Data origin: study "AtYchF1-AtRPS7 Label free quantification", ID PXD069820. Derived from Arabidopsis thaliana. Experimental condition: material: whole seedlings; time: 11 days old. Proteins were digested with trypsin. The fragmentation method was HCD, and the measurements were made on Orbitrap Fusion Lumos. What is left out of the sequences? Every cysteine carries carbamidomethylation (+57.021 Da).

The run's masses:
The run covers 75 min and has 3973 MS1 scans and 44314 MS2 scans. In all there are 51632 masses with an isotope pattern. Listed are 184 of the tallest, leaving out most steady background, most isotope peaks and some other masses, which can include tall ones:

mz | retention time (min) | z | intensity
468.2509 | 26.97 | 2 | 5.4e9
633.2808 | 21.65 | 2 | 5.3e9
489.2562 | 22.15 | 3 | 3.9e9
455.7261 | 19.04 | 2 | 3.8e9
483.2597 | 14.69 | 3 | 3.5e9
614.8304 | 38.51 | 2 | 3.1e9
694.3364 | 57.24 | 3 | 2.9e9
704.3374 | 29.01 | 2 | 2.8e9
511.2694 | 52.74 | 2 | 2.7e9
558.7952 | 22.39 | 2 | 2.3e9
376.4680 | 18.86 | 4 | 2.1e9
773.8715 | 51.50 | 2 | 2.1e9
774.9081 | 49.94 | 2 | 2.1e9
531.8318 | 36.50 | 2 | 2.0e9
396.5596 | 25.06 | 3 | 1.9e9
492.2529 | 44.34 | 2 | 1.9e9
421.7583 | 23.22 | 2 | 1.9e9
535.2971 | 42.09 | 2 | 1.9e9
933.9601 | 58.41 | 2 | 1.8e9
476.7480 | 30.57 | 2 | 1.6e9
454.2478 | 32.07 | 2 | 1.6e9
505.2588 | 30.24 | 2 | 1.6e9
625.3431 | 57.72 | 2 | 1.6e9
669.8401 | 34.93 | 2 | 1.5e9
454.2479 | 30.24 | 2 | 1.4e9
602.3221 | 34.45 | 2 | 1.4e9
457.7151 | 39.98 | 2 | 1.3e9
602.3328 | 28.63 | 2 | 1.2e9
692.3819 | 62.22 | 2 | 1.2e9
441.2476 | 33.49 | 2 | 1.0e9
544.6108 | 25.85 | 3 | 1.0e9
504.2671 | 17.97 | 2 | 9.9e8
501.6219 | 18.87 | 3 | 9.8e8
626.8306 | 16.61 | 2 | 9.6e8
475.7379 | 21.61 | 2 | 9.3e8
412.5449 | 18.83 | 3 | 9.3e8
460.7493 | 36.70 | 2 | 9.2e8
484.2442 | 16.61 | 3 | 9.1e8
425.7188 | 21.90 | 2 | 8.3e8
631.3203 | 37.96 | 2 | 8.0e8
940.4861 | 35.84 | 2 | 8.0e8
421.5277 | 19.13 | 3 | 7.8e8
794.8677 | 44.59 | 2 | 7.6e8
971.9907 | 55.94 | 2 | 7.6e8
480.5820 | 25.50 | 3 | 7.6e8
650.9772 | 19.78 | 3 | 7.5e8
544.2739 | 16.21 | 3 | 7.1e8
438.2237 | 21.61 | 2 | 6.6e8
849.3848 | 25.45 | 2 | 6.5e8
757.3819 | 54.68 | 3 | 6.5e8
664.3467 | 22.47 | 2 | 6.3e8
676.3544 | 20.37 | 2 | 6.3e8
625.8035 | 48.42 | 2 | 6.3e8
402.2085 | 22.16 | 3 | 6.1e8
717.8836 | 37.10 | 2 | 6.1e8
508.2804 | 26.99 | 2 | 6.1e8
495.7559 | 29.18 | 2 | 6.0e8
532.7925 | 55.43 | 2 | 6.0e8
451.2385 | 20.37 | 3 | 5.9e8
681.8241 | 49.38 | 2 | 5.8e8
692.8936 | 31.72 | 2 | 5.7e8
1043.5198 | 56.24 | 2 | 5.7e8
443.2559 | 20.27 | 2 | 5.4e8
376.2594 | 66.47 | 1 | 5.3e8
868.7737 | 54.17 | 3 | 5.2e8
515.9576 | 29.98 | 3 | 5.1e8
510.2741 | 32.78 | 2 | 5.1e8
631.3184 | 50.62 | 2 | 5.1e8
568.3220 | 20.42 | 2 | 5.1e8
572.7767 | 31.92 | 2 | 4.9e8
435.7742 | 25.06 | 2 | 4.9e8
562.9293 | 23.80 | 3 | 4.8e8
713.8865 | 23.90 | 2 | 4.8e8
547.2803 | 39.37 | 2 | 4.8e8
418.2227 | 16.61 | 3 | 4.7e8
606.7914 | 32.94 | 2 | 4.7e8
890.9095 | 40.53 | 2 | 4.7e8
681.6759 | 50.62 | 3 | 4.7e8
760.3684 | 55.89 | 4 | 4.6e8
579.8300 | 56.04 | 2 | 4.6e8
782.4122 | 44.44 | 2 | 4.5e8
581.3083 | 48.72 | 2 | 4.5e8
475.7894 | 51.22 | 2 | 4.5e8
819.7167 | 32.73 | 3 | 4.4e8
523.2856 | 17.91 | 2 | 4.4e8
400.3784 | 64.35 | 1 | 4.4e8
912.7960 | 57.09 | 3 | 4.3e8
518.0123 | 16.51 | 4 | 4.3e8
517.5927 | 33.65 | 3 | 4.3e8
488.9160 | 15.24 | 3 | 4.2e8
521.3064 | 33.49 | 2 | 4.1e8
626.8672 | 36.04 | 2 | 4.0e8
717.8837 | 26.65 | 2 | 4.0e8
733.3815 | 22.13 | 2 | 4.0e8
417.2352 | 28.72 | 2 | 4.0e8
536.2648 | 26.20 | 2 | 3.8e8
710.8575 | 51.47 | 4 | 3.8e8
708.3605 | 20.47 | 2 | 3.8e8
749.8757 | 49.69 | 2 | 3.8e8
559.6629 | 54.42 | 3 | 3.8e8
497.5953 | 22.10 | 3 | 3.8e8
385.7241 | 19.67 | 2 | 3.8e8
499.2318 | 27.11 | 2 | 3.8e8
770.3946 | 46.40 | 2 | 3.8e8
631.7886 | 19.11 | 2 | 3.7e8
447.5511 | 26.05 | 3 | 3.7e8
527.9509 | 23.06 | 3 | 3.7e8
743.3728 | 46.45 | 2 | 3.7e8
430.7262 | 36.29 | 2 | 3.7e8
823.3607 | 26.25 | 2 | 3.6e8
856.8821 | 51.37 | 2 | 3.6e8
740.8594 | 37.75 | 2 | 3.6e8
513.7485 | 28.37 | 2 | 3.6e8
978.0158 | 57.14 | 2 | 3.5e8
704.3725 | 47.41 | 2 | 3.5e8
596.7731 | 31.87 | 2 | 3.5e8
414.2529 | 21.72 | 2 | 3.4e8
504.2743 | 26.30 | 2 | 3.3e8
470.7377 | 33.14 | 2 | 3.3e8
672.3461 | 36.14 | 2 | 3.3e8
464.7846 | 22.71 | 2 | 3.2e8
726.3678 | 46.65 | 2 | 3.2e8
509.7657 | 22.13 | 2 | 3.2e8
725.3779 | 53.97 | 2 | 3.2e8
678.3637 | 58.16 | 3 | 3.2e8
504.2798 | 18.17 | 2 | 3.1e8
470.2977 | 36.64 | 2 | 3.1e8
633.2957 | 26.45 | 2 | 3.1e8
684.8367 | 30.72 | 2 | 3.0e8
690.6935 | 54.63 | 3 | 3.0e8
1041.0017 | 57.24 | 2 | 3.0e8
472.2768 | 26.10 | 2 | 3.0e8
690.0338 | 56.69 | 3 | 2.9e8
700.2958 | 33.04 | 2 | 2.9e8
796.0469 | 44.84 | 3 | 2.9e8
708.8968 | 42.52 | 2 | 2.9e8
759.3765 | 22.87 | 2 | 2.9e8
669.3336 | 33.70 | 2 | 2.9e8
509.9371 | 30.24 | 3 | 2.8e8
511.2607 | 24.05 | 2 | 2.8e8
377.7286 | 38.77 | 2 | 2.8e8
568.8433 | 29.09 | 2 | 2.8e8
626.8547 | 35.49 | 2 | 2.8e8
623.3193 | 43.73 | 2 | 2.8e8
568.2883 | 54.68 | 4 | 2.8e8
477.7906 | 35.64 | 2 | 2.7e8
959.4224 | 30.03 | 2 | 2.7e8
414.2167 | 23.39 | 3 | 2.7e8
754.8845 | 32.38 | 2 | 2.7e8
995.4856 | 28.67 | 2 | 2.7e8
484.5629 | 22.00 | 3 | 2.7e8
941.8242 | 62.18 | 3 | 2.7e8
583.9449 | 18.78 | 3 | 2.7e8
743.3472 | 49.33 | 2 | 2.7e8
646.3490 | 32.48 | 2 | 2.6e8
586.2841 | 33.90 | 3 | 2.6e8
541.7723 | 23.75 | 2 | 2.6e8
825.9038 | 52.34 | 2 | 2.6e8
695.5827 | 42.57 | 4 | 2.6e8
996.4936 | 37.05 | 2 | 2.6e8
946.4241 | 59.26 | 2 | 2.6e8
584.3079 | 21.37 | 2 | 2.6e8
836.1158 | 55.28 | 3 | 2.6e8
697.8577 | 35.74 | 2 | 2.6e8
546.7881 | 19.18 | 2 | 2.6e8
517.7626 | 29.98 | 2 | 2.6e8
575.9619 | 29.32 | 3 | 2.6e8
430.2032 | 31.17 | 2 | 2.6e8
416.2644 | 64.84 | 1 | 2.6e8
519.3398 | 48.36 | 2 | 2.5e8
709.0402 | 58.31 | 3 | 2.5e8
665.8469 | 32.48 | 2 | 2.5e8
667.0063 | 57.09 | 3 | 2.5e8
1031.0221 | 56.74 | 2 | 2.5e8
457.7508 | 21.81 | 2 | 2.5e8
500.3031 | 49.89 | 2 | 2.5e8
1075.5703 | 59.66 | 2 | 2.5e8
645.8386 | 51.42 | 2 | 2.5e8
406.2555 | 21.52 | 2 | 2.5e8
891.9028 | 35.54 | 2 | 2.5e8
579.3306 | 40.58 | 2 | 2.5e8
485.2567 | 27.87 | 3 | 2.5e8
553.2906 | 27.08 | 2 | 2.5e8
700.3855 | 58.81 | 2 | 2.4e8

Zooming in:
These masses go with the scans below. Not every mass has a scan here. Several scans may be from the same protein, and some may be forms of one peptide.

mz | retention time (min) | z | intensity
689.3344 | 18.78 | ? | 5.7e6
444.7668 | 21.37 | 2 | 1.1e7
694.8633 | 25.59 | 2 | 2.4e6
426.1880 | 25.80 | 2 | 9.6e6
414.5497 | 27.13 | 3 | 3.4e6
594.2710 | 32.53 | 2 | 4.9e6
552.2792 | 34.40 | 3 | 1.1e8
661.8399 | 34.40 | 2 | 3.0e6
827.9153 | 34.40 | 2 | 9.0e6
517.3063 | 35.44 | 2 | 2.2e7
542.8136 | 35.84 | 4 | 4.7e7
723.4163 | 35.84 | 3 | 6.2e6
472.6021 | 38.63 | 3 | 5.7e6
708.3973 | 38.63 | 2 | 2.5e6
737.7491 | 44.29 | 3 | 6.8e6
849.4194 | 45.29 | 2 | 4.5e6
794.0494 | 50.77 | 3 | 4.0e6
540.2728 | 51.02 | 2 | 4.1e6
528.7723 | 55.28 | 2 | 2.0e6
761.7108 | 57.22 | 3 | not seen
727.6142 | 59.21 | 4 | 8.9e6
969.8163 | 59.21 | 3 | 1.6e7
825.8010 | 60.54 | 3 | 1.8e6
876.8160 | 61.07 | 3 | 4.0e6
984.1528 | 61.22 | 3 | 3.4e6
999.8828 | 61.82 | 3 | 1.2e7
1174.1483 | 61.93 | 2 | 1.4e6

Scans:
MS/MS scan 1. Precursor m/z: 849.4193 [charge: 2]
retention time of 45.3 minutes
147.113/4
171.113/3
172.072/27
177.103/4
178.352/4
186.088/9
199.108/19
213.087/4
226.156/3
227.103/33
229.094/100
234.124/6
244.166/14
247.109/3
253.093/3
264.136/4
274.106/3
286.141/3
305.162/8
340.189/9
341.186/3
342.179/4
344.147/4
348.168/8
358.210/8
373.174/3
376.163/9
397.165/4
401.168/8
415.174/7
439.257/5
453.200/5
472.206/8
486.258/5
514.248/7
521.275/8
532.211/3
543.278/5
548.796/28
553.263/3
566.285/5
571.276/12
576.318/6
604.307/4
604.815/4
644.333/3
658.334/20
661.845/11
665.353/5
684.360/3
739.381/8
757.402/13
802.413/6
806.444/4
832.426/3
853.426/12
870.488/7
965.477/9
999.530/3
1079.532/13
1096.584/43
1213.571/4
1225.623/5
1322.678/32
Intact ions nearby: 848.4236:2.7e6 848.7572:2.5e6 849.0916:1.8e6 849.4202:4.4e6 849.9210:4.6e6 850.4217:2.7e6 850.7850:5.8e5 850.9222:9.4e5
Leading candidate: [Carbamyl]-AGGFPEPEIVHYNPK (fairly high)
Source protein: Chloroplast stem-loop binding protein of 41 kDa b, chloroplastic (CSP41B, Q9SA52)
Fragment matches:
ion	m/z
y(1)	147.113
b(2)	172.072
int(PE-CO)	199.108
y(2)-H2O	226.156
int(PE)	227.103
b(3)	229.094
y(2)	244.166
int(PEI)	340.189
y(3)-NH3	341.186
a(4)	348.168
y(3)	358.210
b(4)	376.163
int(HYN)	415.174
int(PEIV)	439.257
int(PEPE)	453.200
y(4)	521.275
y(9)^2	548.796
int(PEPEI)	566.285
int(PEIVH)	576.318
y(10)-H2O^2	604.307
y(5)	658.334
y(11)^2	661.845
int(PEPEIV)	665.353
int(PEIVHY)	739.381
y(6)	757.402
y(7)	870.488
y(8)	999.530
y(9)	1096.584
y(10)	1225.623
y(11)	1322.678

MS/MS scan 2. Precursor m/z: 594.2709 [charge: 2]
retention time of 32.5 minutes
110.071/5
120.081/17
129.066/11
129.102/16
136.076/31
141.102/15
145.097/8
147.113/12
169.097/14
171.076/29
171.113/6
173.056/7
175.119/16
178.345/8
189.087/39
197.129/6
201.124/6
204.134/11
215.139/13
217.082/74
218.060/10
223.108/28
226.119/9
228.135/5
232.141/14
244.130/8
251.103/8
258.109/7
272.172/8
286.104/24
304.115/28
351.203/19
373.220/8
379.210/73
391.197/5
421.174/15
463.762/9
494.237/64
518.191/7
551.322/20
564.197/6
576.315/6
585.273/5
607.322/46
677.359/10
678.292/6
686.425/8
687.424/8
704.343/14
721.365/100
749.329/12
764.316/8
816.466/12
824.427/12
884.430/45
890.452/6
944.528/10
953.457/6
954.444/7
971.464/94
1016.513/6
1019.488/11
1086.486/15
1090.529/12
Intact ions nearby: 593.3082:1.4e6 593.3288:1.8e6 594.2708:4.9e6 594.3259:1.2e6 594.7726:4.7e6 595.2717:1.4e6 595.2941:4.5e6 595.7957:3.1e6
Leading candidate: TDSYNLDFGR (high)
Source protein: Chloroplast stem-loop binding protein of 41 kDa b, chloroplastic (CSP41B, Q9SA52)
Fragment matches:
ion	m/z
imm. F	120.081
imm. Y	136.076
y(1)	175.119
a(2)	189.087
b(2)	217.082
int(SY-CO)	223.108
int(NL)	228.135
y(2)	232.141
int(SY)	251.103
b(3)-H2O	286.104
b(3)	304.115
y(3)	379.210
int(YNL)	391.197
y(4)	494.237
b(5)-NH3	564.197
y(5)	607.322
y(6)-NH3	704.343
y(6)	721.365
y(7)	884.430
y(8)-H2O	953.457
y(8)	971.464
y(9)	1086.486

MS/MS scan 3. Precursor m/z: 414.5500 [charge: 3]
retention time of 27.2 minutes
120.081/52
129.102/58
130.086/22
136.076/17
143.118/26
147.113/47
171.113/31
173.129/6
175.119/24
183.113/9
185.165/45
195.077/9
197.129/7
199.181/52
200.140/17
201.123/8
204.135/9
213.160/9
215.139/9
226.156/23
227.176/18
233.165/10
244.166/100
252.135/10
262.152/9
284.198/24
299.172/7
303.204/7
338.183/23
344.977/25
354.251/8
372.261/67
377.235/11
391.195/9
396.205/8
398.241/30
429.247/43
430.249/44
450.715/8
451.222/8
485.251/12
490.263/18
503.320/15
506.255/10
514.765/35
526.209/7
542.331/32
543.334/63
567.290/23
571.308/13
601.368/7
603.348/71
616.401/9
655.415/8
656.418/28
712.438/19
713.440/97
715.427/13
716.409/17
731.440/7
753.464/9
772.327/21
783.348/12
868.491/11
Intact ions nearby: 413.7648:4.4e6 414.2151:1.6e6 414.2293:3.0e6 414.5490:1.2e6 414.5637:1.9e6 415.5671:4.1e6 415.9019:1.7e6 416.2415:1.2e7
Leading candidate: NLLKGDDFYR selected as M+1 (medium)
Source protein: ER membrane protein complex subunit 10 (At1g65270, A0A654EWV8), if the peptide is right
Fragment matches:
ion	m/z
imm. F	120.081
imm. Y	136.076
y(1)	175.119
a(2)	200.140
b(4)-H2O^2	226.156
y(2)	338.183
y(7)^2	450.715
y(3)	485.251
y(6)	772.327

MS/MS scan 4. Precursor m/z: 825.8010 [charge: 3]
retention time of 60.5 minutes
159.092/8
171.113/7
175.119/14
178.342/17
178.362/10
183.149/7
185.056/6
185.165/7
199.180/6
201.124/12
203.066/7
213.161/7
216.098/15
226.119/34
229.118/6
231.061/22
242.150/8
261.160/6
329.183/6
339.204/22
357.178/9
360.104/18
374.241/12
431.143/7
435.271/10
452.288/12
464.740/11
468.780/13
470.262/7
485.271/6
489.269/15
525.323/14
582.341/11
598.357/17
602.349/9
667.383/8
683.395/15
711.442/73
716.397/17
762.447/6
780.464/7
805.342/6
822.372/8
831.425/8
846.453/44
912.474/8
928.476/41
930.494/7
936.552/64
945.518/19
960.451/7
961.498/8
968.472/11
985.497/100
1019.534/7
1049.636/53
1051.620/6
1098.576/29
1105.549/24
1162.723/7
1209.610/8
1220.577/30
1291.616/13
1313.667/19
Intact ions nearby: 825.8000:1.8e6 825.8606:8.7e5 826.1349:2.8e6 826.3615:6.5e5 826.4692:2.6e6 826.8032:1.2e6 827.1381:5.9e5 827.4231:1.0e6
Leading candidate: KLQDILPQIISQLGPDNLDNLK (high)
Source protein: Nascent polypeptide-associated complex subunit beta (At1g73230, Q9CAT7)
Fragment matches:
ion	m/z
int(LG)	171.113
int(IS)	201.124
int(SQ)	216.098
int(PQ)	226.119
int(DI)	229.118
int(LQ)	242.150
int(ISQ)	329.183
int(LPQ)	339.204
int(LQD)	357.178
y(3)	374.241
int(ILPQ)	452.288
y(8)^2	464.740
b(8)^2	468.780
int(LQDI)	470.262
b(4)	485.271
y(4)	489.269
b(9)^2	525.323
b(5)	598.357
y(5)	602.349
int(PQIISQ)	667.383
b(6)	711.442
y(6)	716.397
y(7)	831.425
y(8)	928.476
b(8)	936.552
y(9)-NH3	968.472
y(9)	985.497
b(9)	1049.636
y(10)	1098.576
b(10)	1162.723
y(11)-NH3	1209.610
y(12)	1313.667

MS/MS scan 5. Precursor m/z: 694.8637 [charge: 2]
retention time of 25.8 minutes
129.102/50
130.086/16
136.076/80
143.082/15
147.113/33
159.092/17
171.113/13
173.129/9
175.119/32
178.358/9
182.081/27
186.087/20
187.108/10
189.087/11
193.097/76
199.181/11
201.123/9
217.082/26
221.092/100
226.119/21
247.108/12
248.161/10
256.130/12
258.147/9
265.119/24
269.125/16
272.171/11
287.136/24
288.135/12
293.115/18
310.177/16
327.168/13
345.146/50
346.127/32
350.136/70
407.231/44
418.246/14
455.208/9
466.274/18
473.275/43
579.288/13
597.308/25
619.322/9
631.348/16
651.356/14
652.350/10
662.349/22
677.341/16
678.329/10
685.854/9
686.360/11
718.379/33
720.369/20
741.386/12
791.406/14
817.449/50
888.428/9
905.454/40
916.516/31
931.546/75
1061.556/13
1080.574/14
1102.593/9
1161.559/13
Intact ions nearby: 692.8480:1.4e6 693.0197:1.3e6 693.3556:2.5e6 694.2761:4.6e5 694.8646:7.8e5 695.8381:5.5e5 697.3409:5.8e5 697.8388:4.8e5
Leading candidate: ANTWVVSGTPQTK (high)
Source protein: Nascent polypeptide-associated complex subunit beta (At1g73230, Q9CAT7)
Fragment matches:
ion	m/z
y(1)-H2O	129.102
y(1)-NH3	130.086
y(1)	147.113
imm. W	159.092
b(2)	186.087
y(2)	248.161
int(GTP)	256.130
b(3)-H2O	269.125
b(3)	287.136
int(TPQ)	327.168
b(4)-H2O	455.208
y(4)	473.275
y(6)	631.348
precursor-H2O^2	685.854
precursor-NH3^2	686.360
y(7)	718.379
y(8)	817.449
y(9)	916.516
y(10)	1102.593

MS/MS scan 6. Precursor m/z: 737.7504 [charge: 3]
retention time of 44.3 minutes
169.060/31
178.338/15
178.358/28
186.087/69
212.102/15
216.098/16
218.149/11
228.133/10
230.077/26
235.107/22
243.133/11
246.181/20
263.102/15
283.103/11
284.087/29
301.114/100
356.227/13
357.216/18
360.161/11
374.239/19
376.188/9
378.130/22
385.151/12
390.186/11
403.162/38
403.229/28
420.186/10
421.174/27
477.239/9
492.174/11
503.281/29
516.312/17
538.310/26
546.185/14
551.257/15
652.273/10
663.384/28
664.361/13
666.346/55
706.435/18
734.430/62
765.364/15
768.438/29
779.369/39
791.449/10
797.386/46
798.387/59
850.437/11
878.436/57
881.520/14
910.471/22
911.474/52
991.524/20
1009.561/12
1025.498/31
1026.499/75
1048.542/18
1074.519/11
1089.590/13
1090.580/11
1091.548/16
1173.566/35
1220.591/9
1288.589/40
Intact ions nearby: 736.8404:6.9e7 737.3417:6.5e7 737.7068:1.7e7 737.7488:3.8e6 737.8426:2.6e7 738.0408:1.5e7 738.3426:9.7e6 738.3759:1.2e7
Leading candidate: [Carbamyl]-AGRPIPVPNSGIQISQLGHVK (very low)
Source protein: Chloroplast stem-loop binding protein of 41 kDa b, chloroplastic (CSP41B, Q9SA52), if the peptide is right
Fragment matches:
ion	m/z
y(2)	246.181
b(5)	538.310
a(7)	706.435
b(7)	734.430
y(7)	768.438
y(8)	881.520
b(11)	1089.590

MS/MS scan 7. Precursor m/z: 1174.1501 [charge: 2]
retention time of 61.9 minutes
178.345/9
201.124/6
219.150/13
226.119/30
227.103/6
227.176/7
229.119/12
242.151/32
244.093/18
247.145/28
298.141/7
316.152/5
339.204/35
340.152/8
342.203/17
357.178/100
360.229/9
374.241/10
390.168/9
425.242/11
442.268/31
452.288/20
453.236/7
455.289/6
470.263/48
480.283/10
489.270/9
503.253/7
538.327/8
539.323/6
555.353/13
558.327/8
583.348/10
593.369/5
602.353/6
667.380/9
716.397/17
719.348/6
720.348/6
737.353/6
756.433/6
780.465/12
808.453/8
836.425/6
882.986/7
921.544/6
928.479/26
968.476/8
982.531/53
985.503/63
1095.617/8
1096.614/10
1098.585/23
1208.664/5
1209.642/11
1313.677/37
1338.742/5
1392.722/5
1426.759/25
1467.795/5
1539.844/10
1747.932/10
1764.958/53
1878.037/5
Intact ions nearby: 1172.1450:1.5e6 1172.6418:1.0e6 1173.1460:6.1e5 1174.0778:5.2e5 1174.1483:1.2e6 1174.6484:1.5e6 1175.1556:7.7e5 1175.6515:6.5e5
Against scan 4, this peptide measures about 128.10 Da lighter. Shared peaks include scan 4's y(3), y(4), y(5), y(6), y(8), y(9), y(10) and y(12). Moved by the same mass: scan 4's b(4) to 357.178 (b(3) here), b(5) to 470.263 (b(4) here), b(6) to 583.348 (b(5) here), b(8) to 808.453 (b(7) here), b(9) to 921.544 (b(8) here).
Leading candidate: LQDILPQIISQLGPDNLDNLK (high)
Source protein: Nascent polypeptide-associated complex subunit beta (At1g73230, Q9CAT7)
Fragment matches:
ion	m/z
int(IS)	201.124
int(PQ)	226.119
int(IL)	227.176
int(DI)	229.119
b(2)	242.151
int(QD)	244.093
int(LPQ)	339.204
b(3)-NH3	340.152
int(DIL)	342.203
b(3)	357.178
y(3)	374.241
a(4)	442.268
int(ILPQ)	452.288
b(4)-NH3	453.236
b(4)	470.263
y(4)	489.270
int(PQIIS)	539.323
a(5)	555.353
b(5)	583.348
y(5)	602.353
int(PQIISQ)	667.380
y(6)	716.397
a(7)	780.465
b(7)	808.453
y(16)^2	882.986
b(8)	921.544
y(8)	928.479
y(9)-NH3	968.476
y(9)	985.503
y(10)	1098.585
y(12)	1313.677
y(13)	1426.759
y(14)	1539.844
y(16)-NH3	1747.932
y(16)	1764.958
y(17)	1878.037
Another precursor seems to contribute: VFIMDNCEELIPEYLSFVK (2+, m/z 1173.58): b(2) 247.145, b(3) 360.229, y(4) 480.283, y(5) 593.369, y(6) 756.433, y(8) 982.531, y(9) 1095.617

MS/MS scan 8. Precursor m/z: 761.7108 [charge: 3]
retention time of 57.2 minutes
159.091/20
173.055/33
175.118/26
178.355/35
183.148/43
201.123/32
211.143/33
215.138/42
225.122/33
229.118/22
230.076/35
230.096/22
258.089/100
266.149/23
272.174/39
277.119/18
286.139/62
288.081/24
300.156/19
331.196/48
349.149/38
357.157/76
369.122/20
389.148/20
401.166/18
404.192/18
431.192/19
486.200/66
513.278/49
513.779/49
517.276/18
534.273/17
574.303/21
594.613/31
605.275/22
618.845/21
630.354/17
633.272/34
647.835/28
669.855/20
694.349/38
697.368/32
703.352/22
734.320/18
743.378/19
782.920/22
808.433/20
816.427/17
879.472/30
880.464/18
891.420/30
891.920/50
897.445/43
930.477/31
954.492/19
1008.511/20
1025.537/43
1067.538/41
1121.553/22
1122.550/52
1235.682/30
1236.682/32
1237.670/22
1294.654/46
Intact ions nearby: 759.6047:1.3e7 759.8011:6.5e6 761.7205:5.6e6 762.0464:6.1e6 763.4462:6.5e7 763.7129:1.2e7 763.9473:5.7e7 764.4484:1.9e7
Leading candidate: GGDFIDDGLVGGIHNIEGGWVR (fairly high)
Source protein: Amidophosphoribosyltransferase 2, chloroplastic (ASE2, Q9STG9)
Fragment matches:
ion	m/z
imm. W	159.091
y(1)	175.118
b(3)	230.076
y(9)^2	534.273
y(5)	574.303
y(12)^2	647.835
y(13)^2	697.368
y(6)	703.352
y(7)	816.427
y(17)^2	897.445
y(8)	930.477
y(9)	1067.538
y(12)	1294.654

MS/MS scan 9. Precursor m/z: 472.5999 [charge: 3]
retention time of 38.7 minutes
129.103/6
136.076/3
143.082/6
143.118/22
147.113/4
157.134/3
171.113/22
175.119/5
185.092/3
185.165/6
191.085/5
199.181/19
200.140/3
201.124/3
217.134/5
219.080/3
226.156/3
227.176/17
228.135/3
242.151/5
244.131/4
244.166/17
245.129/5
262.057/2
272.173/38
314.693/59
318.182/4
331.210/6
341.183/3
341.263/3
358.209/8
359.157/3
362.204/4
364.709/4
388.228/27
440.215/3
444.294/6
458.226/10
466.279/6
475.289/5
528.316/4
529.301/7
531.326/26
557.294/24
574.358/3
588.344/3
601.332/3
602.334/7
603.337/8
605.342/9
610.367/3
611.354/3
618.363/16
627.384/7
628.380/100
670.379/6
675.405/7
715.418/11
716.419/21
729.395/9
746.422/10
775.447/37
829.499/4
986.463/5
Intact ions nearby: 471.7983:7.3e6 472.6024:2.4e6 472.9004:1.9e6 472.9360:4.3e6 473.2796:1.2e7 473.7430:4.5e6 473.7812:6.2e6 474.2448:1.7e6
Leading candidate: KDDVVIQFINPK (high)
Source protein: Nascent polypeptide-associated complex subunit beta (At1g73230, Q9CAT7) (or a close relative)
Fragment matches:
ion	m/z
y(1)-H2O	129.103
y(1)	147.113
y(2)-H2O	226.156
b(2)	244.131
y(2)	244.166
y(3)-NH3	341.183
y(3)	358.209
b(3)	359.157
b(4)-H2O	440.215
b(4)	458.226
a(5)	529.301
b(5)	557.294
y(5)-NH3	601.332
y(5)	618.363
b(6)	670.379
y(6)-NH3	729.395
y(6)	746.422

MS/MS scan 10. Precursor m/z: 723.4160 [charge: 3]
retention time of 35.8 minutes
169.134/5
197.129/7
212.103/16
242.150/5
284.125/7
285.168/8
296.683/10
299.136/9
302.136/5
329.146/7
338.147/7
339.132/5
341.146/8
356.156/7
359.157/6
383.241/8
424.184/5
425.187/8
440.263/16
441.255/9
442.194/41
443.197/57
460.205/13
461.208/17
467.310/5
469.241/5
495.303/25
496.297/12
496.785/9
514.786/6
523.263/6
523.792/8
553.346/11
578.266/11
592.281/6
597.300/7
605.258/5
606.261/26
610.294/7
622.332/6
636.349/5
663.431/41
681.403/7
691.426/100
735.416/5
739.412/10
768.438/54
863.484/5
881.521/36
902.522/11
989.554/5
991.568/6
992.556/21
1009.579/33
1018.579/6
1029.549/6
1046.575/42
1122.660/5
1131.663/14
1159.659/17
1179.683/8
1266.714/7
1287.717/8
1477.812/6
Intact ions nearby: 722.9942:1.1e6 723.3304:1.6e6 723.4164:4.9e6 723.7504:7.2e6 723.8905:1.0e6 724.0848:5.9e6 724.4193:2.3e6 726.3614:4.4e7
Leading candidate: AGRPIPVPNSGIQISQLGHVK (high)
Source protein: Chloroplast stem-loop binding protein of 41 kDa b, chloroplastic (CSP41B, Q9SA52)
Fragment matches:
ion	m/z
int(PV-CO)	169.134
int(PV)	197.129
int(PN)	212.103
int(IQ)	242.150
b(3)	285.168
b(6)^2	296.683
int(PNS)	299.136
int(PNSG)	356.156
y(3)	383.241
y(4)	440.263
a(5)	467.310
int(PNSGI)	469.241
b(5)	495.303
y(9)-NH3^2	496.785
b(11)-H2O^2	514.786
b(11)^2	523.792
y(5)	553.346
int(PNSGIQ)	597.300
a(7)	663.431
y(6)	681.403
b(7)	691.426
b(15)-H2O^2	735.416
y(14)^2	739.412
y(7)	768.438
y(8)	881.521
b(9)	902.522
b(10)	989.554
y(9)-H2O	991.568
y(9)-NH3	992.556
y(9)	1009.579
a(11)	1018.579
b(11)-NH3	1029.549
b(11)	1046.575
y(10)	1122.660
a(12)	1131.663
b(12)	1159.659
y(11)	1179.683
y(12)	1266.714
b(13)	1287.717
y(14)	1477.812

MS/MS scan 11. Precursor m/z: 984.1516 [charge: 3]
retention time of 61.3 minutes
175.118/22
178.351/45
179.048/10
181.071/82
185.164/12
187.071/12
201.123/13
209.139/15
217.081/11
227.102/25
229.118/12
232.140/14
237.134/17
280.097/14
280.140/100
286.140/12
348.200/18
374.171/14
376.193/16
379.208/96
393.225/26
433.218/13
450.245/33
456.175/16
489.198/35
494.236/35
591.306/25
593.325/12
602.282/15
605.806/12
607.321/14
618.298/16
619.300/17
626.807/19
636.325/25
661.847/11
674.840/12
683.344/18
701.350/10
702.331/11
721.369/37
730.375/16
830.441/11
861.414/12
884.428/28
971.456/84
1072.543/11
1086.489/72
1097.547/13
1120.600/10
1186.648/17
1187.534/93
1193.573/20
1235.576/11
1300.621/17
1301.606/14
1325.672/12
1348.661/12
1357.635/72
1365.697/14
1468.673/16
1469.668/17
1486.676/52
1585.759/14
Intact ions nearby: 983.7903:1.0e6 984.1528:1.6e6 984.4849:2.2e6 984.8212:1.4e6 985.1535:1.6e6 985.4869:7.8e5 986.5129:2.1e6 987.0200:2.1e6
Relative to scan 2, the neutral mass is about 1762.91 Da heavier. Recurring here: scan 2's y(2), y(3), y(4), y(5), y(6), y(7), y(8) and y(9).
Leading candidate: [Carbamyl]-HVLGWKPEFDLVEGLTDSYNLDFGR (fairly high)
Source protein: Chloroplast stem-loop binding protein of 41 kDa b, chloroplastic (CSP41B, Q9SA52)
Fragment matches:
ion	m/z
y(1)	175.118
b(1)	181.071
int(EG)	187.071
int(DL-CO)	201.123
int(TD)	217.081
int(PE)	227.102
int(DL)	229.118
y(2)	232.140
b(2)	280.140
int(VEG)	286.140
int(PEF)	374.171
y(3)	379.208
b(3)	393.225
b(4)	450.245
int(PEFD)	489.198
y(4)	494.236
int(PEFDL)	602.282
y(5)	607.321
b(10)-NH3^2	618.298
b(10)^2	626.807
b(5)	636.325
b(11)-NH3^2	674.840
b(11)^2	683.344
int(PEFDLV)	701.350
y(6)	721.369
y(7)	884.428
y(8)	971.456
y(9)	1086.489
y(10)	1187.534
b(10)-NH3	1235.576
y(11)	1300.621
b(11)-NH3	1348.661
y(12)	1357.635
b(11)	1365.697
y(13)-H2O	1468.673
y(13)-NH3	1469.668
y(13)	1486.676
y(14)	1585.759

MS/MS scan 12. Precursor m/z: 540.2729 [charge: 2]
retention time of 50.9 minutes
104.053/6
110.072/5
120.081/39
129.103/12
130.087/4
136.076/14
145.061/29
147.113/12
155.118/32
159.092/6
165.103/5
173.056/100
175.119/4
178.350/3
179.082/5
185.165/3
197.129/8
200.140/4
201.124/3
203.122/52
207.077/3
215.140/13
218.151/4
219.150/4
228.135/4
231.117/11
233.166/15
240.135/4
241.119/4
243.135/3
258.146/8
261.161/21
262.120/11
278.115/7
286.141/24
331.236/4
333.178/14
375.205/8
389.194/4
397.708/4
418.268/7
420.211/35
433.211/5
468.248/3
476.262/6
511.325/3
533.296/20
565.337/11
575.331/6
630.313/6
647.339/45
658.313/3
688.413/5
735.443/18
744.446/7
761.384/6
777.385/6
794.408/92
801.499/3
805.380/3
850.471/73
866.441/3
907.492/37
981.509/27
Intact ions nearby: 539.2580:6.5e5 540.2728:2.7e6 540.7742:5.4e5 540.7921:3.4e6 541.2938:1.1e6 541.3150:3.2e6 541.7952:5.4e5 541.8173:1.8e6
Leading candidate: [Carbamyl]-EIFNISGEK (fairly high)
Source protein: Chloroplast stem-loop binding protein of 41 kDa b, chloroplastic (CSP41B, Q9SA52)
Fragment matches:
ion	m/z
imm. F	120.081
y(1)-H2O	129.103
y(1)-NH3	130.087
a(1)	145.061
y(1)	147.113
b(1)	173.056
int(NI-CO)	200.140
int(IS)	201.124
int(NI)	228.135
int(IF-CO)	233.166
a(2)	258.146
int(IF)	261.161
int(FN)	262.120
b(2)	286.141
y(3)	333.178
int(IFN)	375.205
y(7)-NH3^2	389.194
y(7)^2	397.708
y(4)	420.211
b(3)	433.211
y(5)	533.296
y(6)-NH3	630.313
y(6)	647.339
y(7)-NH3	777.385
y(7)	794.408
y(8)	907.492

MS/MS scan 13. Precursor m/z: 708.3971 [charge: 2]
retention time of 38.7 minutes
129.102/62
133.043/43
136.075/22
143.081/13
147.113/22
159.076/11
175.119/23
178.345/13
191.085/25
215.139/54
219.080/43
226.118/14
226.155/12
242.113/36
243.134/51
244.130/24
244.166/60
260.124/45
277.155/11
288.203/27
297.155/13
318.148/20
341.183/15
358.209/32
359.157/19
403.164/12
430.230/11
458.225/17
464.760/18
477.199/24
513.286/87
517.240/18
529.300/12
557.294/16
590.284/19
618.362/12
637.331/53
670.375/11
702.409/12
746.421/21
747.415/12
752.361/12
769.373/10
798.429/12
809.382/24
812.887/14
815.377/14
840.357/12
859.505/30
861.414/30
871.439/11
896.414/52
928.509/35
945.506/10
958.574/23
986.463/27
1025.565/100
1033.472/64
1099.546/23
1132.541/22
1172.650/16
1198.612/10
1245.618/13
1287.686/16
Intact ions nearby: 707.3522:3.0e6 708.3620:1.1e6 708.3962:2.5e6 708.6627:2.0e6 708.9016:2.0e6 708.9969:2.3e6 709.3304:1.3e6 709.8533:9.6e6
The same neutral mass as scan 9, in a different charge state and at about the same time. The peaks in common include that scan's b(4), b(5), b(6), y(1), y(2), y(3), y(5) and y(6).
Leading candidate: KDDVVIQFINPK (high)
Source protein: Nascent polypeptide-associated complex subunit beta (At1g73230, Q9CAT7) (or a close relative)
Fragment matches:
ion	m/z
y(1)-H2O	129.102
y(1)	147.113
b(2)-H2O	226.118
y(2)-H2O	226.155
b(2)	244.130
y(2)	244.166
y(3)-NH3	341.183
y(3)	358.209
b(3)	359.157
a(4)	430.230
b(4)	458.225
a(5)	529.300
b(5)	557.294
y(5)	618.362
b(6)	670.375
y(6)	746.421
y(7)	859.505
b(8)	945.506
y(8)	958.574
y(11)	1287.686

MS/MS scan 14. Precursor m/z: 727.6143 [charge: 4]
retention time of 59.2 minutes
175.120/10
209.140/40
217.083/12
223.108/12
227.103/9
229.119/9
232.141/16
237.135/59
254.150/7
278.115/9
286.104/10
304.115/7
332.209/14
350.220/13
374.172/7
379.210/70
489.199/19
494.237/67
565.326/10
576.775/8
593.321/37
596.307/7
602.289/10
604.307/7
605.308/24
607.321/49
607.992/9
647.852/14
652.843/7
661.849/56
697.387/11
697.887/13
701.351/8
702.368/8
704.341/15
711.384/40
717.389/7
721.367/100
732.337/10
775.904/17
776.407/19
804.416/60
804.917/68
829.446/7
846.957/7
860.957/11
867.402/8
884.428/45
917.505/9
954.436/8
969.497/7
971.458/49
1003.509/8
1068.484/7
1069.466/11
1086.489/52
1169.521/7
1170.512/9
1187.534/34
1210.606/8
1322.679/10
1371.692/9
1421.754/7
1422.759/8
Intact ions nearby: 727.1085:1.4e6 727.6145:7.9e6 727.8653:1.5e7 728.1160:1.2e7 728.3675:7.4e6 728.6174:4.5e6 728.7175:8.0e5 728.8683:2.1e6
Relative to scan 11, this peptide measures about 43.00 Da lighter. Shared peaks include that scan's y(3), y(4), y(5), y(6), y(7), y(8), y(9) and y(10). Moved by the same mass, divided by the ion's charge: scan 11's b(2) to 237.135, b(3) to 350.220, b(5) to 593.321, b(10)^2 to 605.308, b(11)^2 to 661.849.
Leading candidate: HVLGWKPEFDLVEGLTDSYNLDFGR (high)
Source protein: Chloroplast stem-loop binding protein of 41 kDa b, chloroplastic (CSP41B, Q9SA52)
Fragment matches:
ion	m/z
y(1)	175.120
a(2)	209.140
int(TD)	217.083
int(PE)	227.103
int(DL)	229.119
y(2)	232.141
b(2)	237.135
int(YN)	278.115
int(TDS-H2O)	286.104
int(TDS)	304.115
b(3)-H2O	332.209
b(3)	350.220
int(PEF)	374.172
y(3)	379.210
int(PEFD)	489.199
y(4)	494.237
a(5)	565.326
b(5)	593.321
b(10)-H2O^2	596.307
b(10)^2	605.308
y(5)	607.321
b(16)^3	607.992
b(11)-H2O^2	652.843
b(11)^2	661.849
int(PEFDLV)	701.351
y(6)-NH3	704.341
b(12)^2	711.384
y(6)	721.367
b(13)^2	775.904
b(13)^2+i	776.407
b(14)^2	804.416
b(14)^2+i	804.917
b(15)^2	860.957
y(7)-NH3	867.402
y(7)	884.428
y(8)-NH3	954.436
y(8)	971.458
b(18)-H2O^2	1003.509
y(9)-H2O	1068.484
y(9)-NH3	1069.466
y(9)	1086.489
y(10)-H2O	1169.521
y(10)-NH3	1170.512
y(10)	1187.534
b(12)	1421.754
b(12)+i	1422.759

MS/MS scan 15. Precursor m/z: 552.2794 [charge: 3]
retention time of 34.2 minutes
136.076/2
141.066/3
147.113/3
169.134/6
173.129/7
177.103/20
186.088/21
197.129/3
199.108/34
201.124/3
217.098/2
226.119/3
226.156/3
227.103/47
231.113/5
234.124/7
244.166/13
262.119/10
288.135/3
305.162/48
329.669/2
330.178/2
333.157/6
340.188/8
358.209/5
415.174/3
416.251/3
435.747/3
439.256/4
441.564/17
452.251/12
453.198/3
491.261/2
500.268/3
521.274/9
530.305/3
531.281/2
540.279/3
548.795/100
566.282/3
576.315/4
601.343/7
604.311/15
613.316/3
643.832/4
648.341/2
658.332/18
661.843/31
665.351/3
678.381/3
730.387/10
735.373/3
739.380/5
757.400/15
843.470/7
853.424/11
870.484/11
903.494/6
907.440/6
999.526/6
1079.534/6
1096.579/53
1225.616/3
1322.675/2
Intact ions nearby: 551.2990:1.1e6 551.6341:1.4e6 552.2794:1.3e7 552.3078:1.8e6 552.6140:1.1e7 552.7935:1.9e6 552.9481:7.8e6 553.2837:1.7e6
Against scan 1, the neutral mass is about 43.01 Da lighter. The peaks in common include scan 1's y(6), y(7), y(8), y(9), y(9)^2, y(10), y(11) and y(11)^2. Shifted by that mass: scan 1's b(3) to 186.088, b(4) to 333.157.
Leading candidate: AGGFPEPEIVHYNPK (high)
Source protein: Chloroplast stem-loop binding protein of 41 kDa b, chloroplastic (CSP41B, Q9SA52)
Fragment matches:
ion	m/z
imm. Y	136.076
y(1)	147.113
b(3)	186.088
int(PE-CO)	199.108
y(2)-H2O	226.156
int(PE)	227.103
y(2)	244.166
int(GGF)	262.119
a(4)	305.162
y(5)^2	329.669
b(4)	333.157
int(PEI)	340.188
y(3)	358.209
int(HYN)	415.174
y(7)^2	435.747
int(PEIV)	439.256
int(PEPE)	453.198
y(8)-H2O^2	491.261
y(8)^2	500.268
y(4)	521.274
y(9)-NH3^2	540.279
y(9)^2	548.795
int(PEPEI)	566.282
int(PEIVH)	576.315
y(10)-H2O^2	604.311
y(10)^2	613.316
y(5)	658.332
y(11)^2	661.843
int(PEPEIV)	665.351
y(12)^2	735.373
int(PEIVHY)	739.380
y(6)	757.400
y(7)	870.484
y(8)	999.526
y(9)	1096.579
y(10)	1225.616
y(11)	1322.675

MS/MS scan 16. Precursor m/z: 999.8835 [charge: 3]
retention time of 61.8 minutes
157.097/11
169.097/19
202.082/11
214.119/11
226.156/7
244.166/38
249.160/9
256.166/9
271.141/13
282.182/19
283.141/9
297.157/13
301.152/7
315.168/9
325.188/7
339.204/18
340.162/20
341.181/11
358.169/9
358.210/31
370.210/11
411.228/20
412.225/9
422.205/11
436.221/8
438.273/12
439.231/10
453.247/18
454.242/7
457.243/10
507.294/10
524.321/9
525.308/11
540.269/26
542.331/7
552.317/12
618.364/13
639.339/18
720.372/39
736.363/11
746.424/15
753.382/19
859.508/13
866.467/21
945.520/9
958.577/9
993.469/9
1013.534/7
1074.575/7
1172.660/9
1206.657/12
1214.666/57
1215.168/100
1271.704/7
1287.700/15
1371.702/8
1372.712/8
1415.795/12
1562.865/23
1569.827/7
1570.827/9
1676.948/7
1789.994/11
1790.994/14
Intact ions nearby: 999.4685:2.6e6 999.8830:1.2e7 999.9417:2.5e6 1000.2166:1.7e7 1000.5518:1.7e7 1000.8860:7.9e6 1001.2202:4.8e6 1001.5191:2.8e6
Against scan 13, the neutral mass is about 1581.85 Da heavier. Recurring here: that scan's y(2), y(3), y(5), y(6), y(7), y(8) and y(11).
Leading candidate: VGVNSIPAIEEVNIFKDDVVIQFINPK (high)
Source protein: Nascent polypeptide-associated complex subunit beta (At1g73230, Q9CAT7)
Fragment matches:
ion	m/z
b(2)	157.097
y(2)-H2O	226.156
y(2)	244.166
b(3)	256.166
int(GVN)	271.141
int(IPA)	282.182
int(VNS-H2O)	283.141
int(NSI-H2O)	297.157
int(VNS)	301.152
int(NSI)	315.168
int(INP)	325.188
y(3)-NH3	341.181
y(3)	358.210
b(4)	370.210
int(PAIE)	411.228
b(5)-H2O	439.231
b(5)	457.243
int(PAIEE)	540.269
b(6)-H2O	552.317
y(5)	618.364
int(PAIEEV)	639.339
y(6)	746.424
y(7)	859.508
y(8)	958.577
y(21)^2	1214.666
y(21)^2+i	1215.168
y(11)	1287.700
y(12)	1415.795
y(13)	1562.865
y(15)	1789.994
y(15)+i	1790.994

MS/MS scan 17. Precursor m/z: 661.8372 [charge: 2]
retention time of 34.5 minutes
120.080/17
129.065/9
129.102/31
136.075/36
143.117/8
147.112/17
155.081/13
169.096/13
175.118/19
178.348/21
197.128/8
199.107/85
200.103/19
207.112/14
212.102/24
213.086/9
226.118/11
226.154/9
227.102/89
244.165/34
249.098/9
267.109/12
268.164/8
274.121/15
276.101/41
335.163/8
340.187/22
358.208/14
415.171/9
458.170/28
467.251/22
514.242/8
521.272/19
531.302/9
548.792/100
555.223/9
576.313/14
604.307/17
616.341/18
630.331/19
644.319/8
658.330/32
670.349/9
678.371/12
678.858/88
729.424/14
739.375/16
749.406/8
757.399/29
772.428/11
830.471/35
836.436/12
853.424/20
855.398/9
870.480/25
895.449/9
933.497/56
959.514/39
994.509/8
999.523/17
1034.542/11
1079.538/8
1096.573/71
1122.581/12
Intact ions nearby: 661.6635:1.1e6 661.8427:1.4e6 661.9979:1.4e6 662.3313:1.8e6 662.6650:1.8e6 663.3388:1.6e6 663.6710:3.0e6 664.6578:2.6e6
Relative to scan 15, this peptide measures about 332.16 Da lighter. The two peak together, so the shorter may have broken off the longer in the ion source. Shared peaks include that scan's y(3), y(4), y(5), y(6), y(7), y(8), y(9) and y(9)^2.
Leading candidate: PEPEIVHYNPK (fairly high)
Source protein: Chloroplast stem-loop binding protein of 41 kDa b, chloroplastic (CSP41B, Q9SA52)
Fragment matches:
ion	m/z
y(1)-H2O	129.102
imm. Y	136.075
y(1)	147.112
a(2)	199.107
int(NP)	212.102
y(2)-H2O	226.154
b(2)	227.102
y(2)	244.165
int(PEI)	340.187
y(3)	358.208
int(HYN)	415.171
int(VHYN)	514.242
y(4)	521.272
y(9)^2	548.792
int(PEIVH)	576.313
y(10)-H2O^2	604.307
y(5)	658.330
int(PEIVHY)	739.375
y(6)	757.399
y(7)	870.480
y(8)	999.523
y(9)	1096.573

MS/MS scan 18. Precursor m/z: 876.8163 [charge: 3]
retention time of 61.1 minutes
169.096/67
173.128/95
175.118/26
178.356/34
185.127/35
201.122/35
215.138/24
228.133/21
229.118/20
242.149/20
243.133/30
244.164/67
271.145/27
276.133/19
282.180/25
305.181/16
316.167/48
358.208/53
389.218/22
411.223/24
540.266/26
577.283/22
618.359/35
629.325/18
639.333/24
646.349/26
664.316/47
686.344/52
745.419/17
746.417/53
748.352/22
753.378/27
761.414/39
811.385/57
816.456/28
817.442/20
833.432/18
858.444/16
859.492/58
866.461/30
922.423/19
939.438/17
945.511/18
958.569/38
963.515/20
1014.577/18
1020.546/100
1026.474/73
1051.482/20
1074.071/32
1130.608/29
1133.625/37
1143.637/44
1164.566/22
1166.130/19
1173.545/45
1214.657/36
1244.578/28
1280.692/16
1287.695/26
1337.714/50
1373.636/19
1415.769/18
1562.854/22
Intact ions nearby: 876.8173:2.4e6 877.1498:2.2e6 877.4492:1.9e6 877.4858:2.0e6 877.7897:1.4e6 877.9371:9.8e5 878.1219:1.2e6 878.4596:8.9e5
Against scan 16, the neutral mass is about 369.20 Da lighter. Shared peaks include scan 16's y(2), y(3), y(5), y(6), y(8), y(11), y(13) and y(21)^2.
Leading candidate: SIPAIEEVNIFKDDVVIQFINPK (high)
Source protein: Nascent polypeptide-associated complex subunit beta (At1g73230, Q9CAT7) (or a close relative)
Fragment matches:
ion	m/z
a(2)	173.128
b(2)	201.122
y(2)	244.164
int(IPA)	282.180
y(3)	358.208
int(IQF)	389.218
int(PAIE)	411.223
int(PAIEE)	540.266
y(5)	618.359
int(PAIEEV)	639.333
y(6)	746.417
y(8)	958.569
y(18)^2	1074.071
y(19)^2	1130.608
y(20)^2	1166.130
y(21)^2	1214.657
y(11)	1287.695
y(13)	1562.854

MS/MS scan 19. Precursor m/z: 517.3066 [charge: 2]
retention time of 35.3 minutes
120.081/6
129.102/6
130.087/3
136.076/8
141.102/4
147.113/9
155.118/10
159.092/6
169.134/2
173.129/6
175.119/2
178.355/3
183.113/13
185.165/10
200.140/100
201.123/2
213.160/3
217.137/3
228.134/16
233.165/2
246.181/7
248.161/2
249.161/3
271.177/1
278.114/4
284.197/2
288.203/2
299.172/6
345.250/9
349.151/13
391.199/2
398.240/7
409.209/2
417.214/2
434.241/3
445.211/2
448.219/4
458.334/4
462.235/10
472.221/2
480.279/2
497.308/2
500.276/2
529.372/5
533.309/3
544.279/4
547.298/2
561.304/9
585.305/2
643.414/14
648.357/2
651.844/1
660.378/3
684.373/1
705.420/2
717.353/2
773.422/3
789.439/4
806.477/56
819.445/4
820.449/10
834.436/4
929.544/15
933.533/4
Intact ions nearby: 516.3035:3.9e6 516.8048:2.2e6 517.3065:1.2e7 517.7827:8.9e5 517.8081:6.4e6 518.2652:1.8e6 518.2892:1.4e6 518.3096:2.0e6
Leading candidate: unknown

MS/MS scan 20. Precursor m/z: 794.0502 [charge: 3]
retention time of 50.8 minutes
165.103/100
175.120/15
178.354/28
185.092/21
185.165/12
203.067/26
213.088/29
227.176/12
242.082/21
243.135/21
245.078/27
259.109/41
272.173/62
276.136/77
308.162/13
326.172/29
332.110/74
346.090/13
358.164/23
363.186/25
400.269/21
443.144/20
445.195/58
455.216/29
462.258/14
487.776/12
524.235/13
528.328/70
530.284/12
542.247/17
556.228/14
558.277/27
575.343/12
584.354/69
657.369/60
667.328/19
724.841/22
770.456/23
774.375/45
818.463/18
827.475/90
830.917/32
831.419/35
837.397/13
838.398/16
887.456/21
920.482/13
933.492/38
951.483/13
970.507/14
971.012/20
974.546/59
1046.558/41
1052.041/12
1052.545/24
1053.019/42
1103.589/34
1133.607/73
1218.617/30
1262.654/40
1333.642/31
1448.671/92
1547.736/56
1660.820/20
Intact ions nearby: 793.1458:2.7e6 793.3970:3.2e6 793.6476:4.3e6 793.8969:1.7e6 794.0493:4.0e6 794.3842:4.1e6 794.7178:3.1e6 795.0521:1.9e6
Leading candidate: FQSDELLVDDDEFGLEGAKPR (high)
Source protein: ER membrane protein complex subunit 10 (At1g65270, A0A654EWV8)
Fragment matches:
ion	m/z
y(1)	175.120
int(SD)	203.067
int(LL)	227.176
int(EL)	243.135
int(DE)	245.078
b(2)-NH3	259.109
y(2)	272.173
b(2)	276.136
int(SDE)	332.110
int(DDD)	346.090
int(DEL)	358.164
y(3)	400.269
int(SDEL)	445.195
y(9)^2	487.776
y(5)	528.328
y(6)	657.369
y(12)^2	667.328
y(13)^2	724.841
y(7)	770.456
y(14)^2	774.375
y(8)	827.475
y(15)^2	830.917
y(15)^2+i	831.419
y(16)^2	887.456
y(9)	974.546
y(19)^2	1053.019
y(10)	1103.589
y(11)	1218.617
y(12)	1333.642
y(13)	1448.671
y(14)	1547.736
y(15)	1660.820

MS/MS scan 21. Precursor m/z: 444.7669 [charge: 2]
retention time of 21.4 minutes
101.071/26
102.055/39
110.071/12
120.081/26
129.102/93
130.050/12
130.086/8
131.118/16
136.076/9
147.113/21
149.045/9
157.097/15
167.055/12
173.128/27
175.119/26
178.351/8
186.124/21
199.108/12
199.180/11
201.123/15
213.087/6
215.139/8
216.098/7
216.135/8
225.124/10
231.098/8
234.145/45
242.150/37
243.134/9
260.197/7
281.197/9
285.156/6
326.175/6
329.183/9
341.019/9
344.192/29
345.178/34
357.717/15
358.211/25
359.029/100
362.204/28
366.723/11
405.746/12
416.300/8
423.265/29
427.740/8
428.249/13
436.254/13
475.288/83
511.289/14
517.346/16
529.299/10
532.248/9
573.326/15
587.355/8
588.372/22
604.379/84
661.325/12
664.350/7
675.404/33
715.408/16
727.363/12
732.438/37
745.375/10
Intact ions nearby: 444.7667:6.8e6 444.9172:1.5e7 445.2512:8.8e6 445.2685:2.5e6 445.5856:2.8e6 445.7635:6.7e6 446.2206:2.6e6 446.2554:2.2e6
Leading candidate: [Carbamyl]-LQSTLKR (fairly high)
Source protein: Nascent polypeptide-associated complex subunit beta (At1g73230, Q9CAT7) (or a close relative)
Fragment matches:
ion	m/z
imm. Q	101.071
a(1)	129.102
b(1)	157.097
y(1)	175.119
b(2)	285.156
a(3)	344.192
y(6)-NH3^2	358.211
y(6)^2	366.723
y(3)	416.300
precursor-NH3^2	436.254
y(4)	517.346
y(5)-NH3	587.355
y(5)	604.379
y(6)-NH3	715.408
y(6)	732.438

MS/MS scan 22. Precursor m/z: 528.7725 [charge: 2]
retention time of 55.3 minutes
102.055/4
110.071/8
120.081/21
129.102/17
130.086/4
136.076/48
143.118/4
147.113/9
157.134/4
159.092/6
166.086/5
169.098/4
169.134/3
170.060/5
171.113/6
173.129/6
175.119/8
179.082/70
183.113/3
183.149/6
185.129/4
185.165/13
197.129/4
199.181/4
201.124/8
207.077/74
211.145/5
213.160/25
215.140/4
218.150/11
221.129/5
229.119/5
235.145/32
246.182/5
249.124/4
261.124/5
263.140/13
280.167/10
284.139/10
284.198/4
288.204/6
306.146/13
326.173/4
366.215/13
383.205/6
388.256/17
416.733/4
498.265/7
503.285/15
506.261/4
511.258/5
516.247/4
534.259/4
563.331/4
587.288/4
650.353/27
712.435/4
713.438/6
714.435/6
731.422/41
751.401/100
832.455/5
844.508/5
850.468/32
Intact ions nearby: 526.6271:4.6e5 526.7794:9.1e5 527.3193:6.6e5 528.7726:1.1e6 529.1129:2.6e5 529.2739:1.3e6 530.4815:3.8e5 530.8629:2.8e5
Leading candidate: [Carbamyl]-YVTFDGLAK (fairly high)
Source protein: Chloroplast stem-loop binding protein of 41 kDa b, chloroplastic (CSP41B, Q9SA52)
Fragment matches:
ion	m/z
imm. F	120.081
y(1)-H2O	129.102
y(1)-NH3	130.086
imm. Y	136.076
int(GL-CO)	143.118
y(1)	147.113
int(LA-CO)	157.134
int(GL)	171.113
a(1)	179.082
int(LA)	185.129
y(2)-NH3	201.124
b(1)	207.077
y(2)	218.150
int(TF-CO)	221.129
int(TF)	249.124
b(2)	306.146
y(4)	388.256
y(8)-H2O^2	416.733
y(5)	503.285
y(6)	650.353
y(7)	751.401
y(8)-H2O	832.455
y(8)	850.468

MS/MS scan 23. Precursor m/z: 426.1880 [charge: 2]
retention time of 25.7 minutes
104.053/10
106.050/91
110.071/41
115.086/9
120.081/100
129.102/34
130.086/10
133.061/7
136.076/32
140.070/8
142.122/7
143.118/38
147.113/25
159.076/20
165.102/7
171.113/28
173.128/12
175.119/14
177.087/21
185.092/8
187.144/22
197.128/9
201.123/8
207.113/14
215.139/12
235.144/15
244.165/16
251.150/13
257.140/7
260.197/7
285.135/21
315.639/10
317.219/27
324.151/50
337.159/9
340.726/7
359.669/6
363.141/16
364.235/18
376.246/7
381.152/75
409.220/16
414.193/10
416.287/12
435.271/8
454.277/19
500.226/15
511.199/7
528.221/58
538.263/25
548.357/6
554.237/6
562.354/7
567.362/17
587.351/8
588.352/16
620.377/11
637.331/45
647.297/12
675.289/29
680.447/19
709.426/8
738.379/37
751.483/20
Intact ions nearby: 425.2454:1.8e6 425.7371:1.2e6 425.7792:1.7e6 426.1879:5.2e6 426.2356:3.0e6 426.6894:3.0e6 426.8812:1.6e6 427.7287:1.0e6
Leading candidate: DQHFFAS (fairly high)
Source protein: Chloroplast stem-loop binding protein of 41 kDa b, chloroplastic (CSP41B, Q9SA52)
Fragment matches:
ion	m/z
y(1)	106.050
imm. H	110.071
imm. F	120.081
y(2)-H2O	159.076
y(2)	177.087
y(6)-H2O^2	359.669
b(3)-H2O	363.141
b(3)	381.152
a(4)	500.226
b(4)-NH3	511.199
b(4)	528.221
a(5)	647.297
b(5)	675.289

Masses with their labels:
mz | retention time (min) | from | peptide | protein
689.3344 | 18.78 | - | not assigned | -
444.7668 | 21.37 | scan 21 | [Carbamyl]-LQSTLKR | At1g73230 (or a close relative)
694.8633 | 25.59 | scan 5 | ANTWVVSGTPQTK | At1g73230
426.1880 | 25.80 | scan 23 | DQHFFAS | CSP41B
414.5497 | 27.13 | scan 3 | NLLKGDDFYR selected as M+1 (uncertain) | ER membrane protein complex subunit 10 (A0A654EWV8), if the peptide is right
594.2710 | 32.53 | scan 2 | TDSYNLDFGR | CSP41B
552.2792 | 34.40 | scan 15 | AGGFPEPEIVHYNPK | CSP41B
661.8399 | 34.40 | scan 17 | PEPEIVHYNPK | CSP41B
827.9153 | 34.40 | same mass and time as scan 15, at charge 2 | AGGFPEPEIVHYNPK | CSP41B
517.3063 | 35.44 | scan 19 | not assigned | -
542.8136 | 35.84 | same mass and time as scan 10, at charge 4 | AGRPIPVPNSGIQISQLGHVK | CSP41B
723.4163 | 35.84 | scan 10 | AGRPIPVPNSGIQISQLGHVK | CSP41B
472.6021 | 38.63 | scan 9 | KDDVVIQFINPK | At1g73230 (or a close relative)
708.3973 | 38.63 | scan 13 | KDDVVIQFINPK | At1g73230 (or a close relative)
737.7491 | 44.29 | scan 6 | [Carbamyl]-AGRPIPVPNSGIQISQLGHVK (only a guess) | CSP41B, if the peptide is right
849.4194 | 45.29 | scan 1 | [Carbamyl]-AGGFPEPEIVHYNPK | CSP41B
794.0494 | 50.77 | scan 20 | FQSDELLVDDDEFGLEGAKPR | ER membrane protein complex subunit 10 (A0A654EWV8)
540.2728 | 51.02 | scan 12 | [Carbamyl]-EIFNISGEK | CSP41B
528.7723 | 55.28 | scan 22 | [Carbamyl]-YVTFDGLAK | CSP41B
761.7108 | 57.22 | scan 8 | GGDFIDDGLVGGIHNIEGGWVR | ASE2
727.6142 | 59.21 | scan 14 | HVLGWKPEFDLVEGLTDSYNLDFGR | CSP41B
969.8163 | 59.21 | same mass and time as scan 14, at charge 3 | HVLGWKPEFDLVEGLTDSYNLDFGR | CSP41B
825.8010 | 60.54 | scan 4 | KLQDILPQIISQLGPDNLDNLK | At1g73230
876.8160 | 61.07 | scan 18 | SIPAIEEVNIFKDDVVIQFINPK | At1g73230 (or a close relative)
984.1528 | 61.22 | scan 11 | [Carbamyl]-HVLGWKPEFDLVEGLTDSYNLDFGR | CSP41B
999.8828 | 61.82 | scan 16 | VGVNSIPAIEEVNIFKDDVVIQFINPK | At1g73230
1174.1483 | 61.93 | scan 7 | LQDILPQIISQLGPDNLDNLK | At1g73230

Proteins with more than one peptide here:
- Scans 1, 2, 10, 11, 12, 14, 15, 17, 22 and 23: 8 peptides of Chloroplast stem-loop binding protein of 41 kDa b, chloroplastic (CSP41B, Q9SA52). These scans cover residues 231-251, 269-286, 291-305, 319-325 and 331-355 of its 378 residues. Scan 6 may belong here too.
- Scans 4, 5, 7, 9, 13, 16, 18 and 21: 7 peptides of Nascent polypeptide-associated complex subunit beta (At1g73230, Q9CAT7). These scans cover residues 39-72 and 79-113 of its 165 residues. 3 of the peptides could also come from a close relative.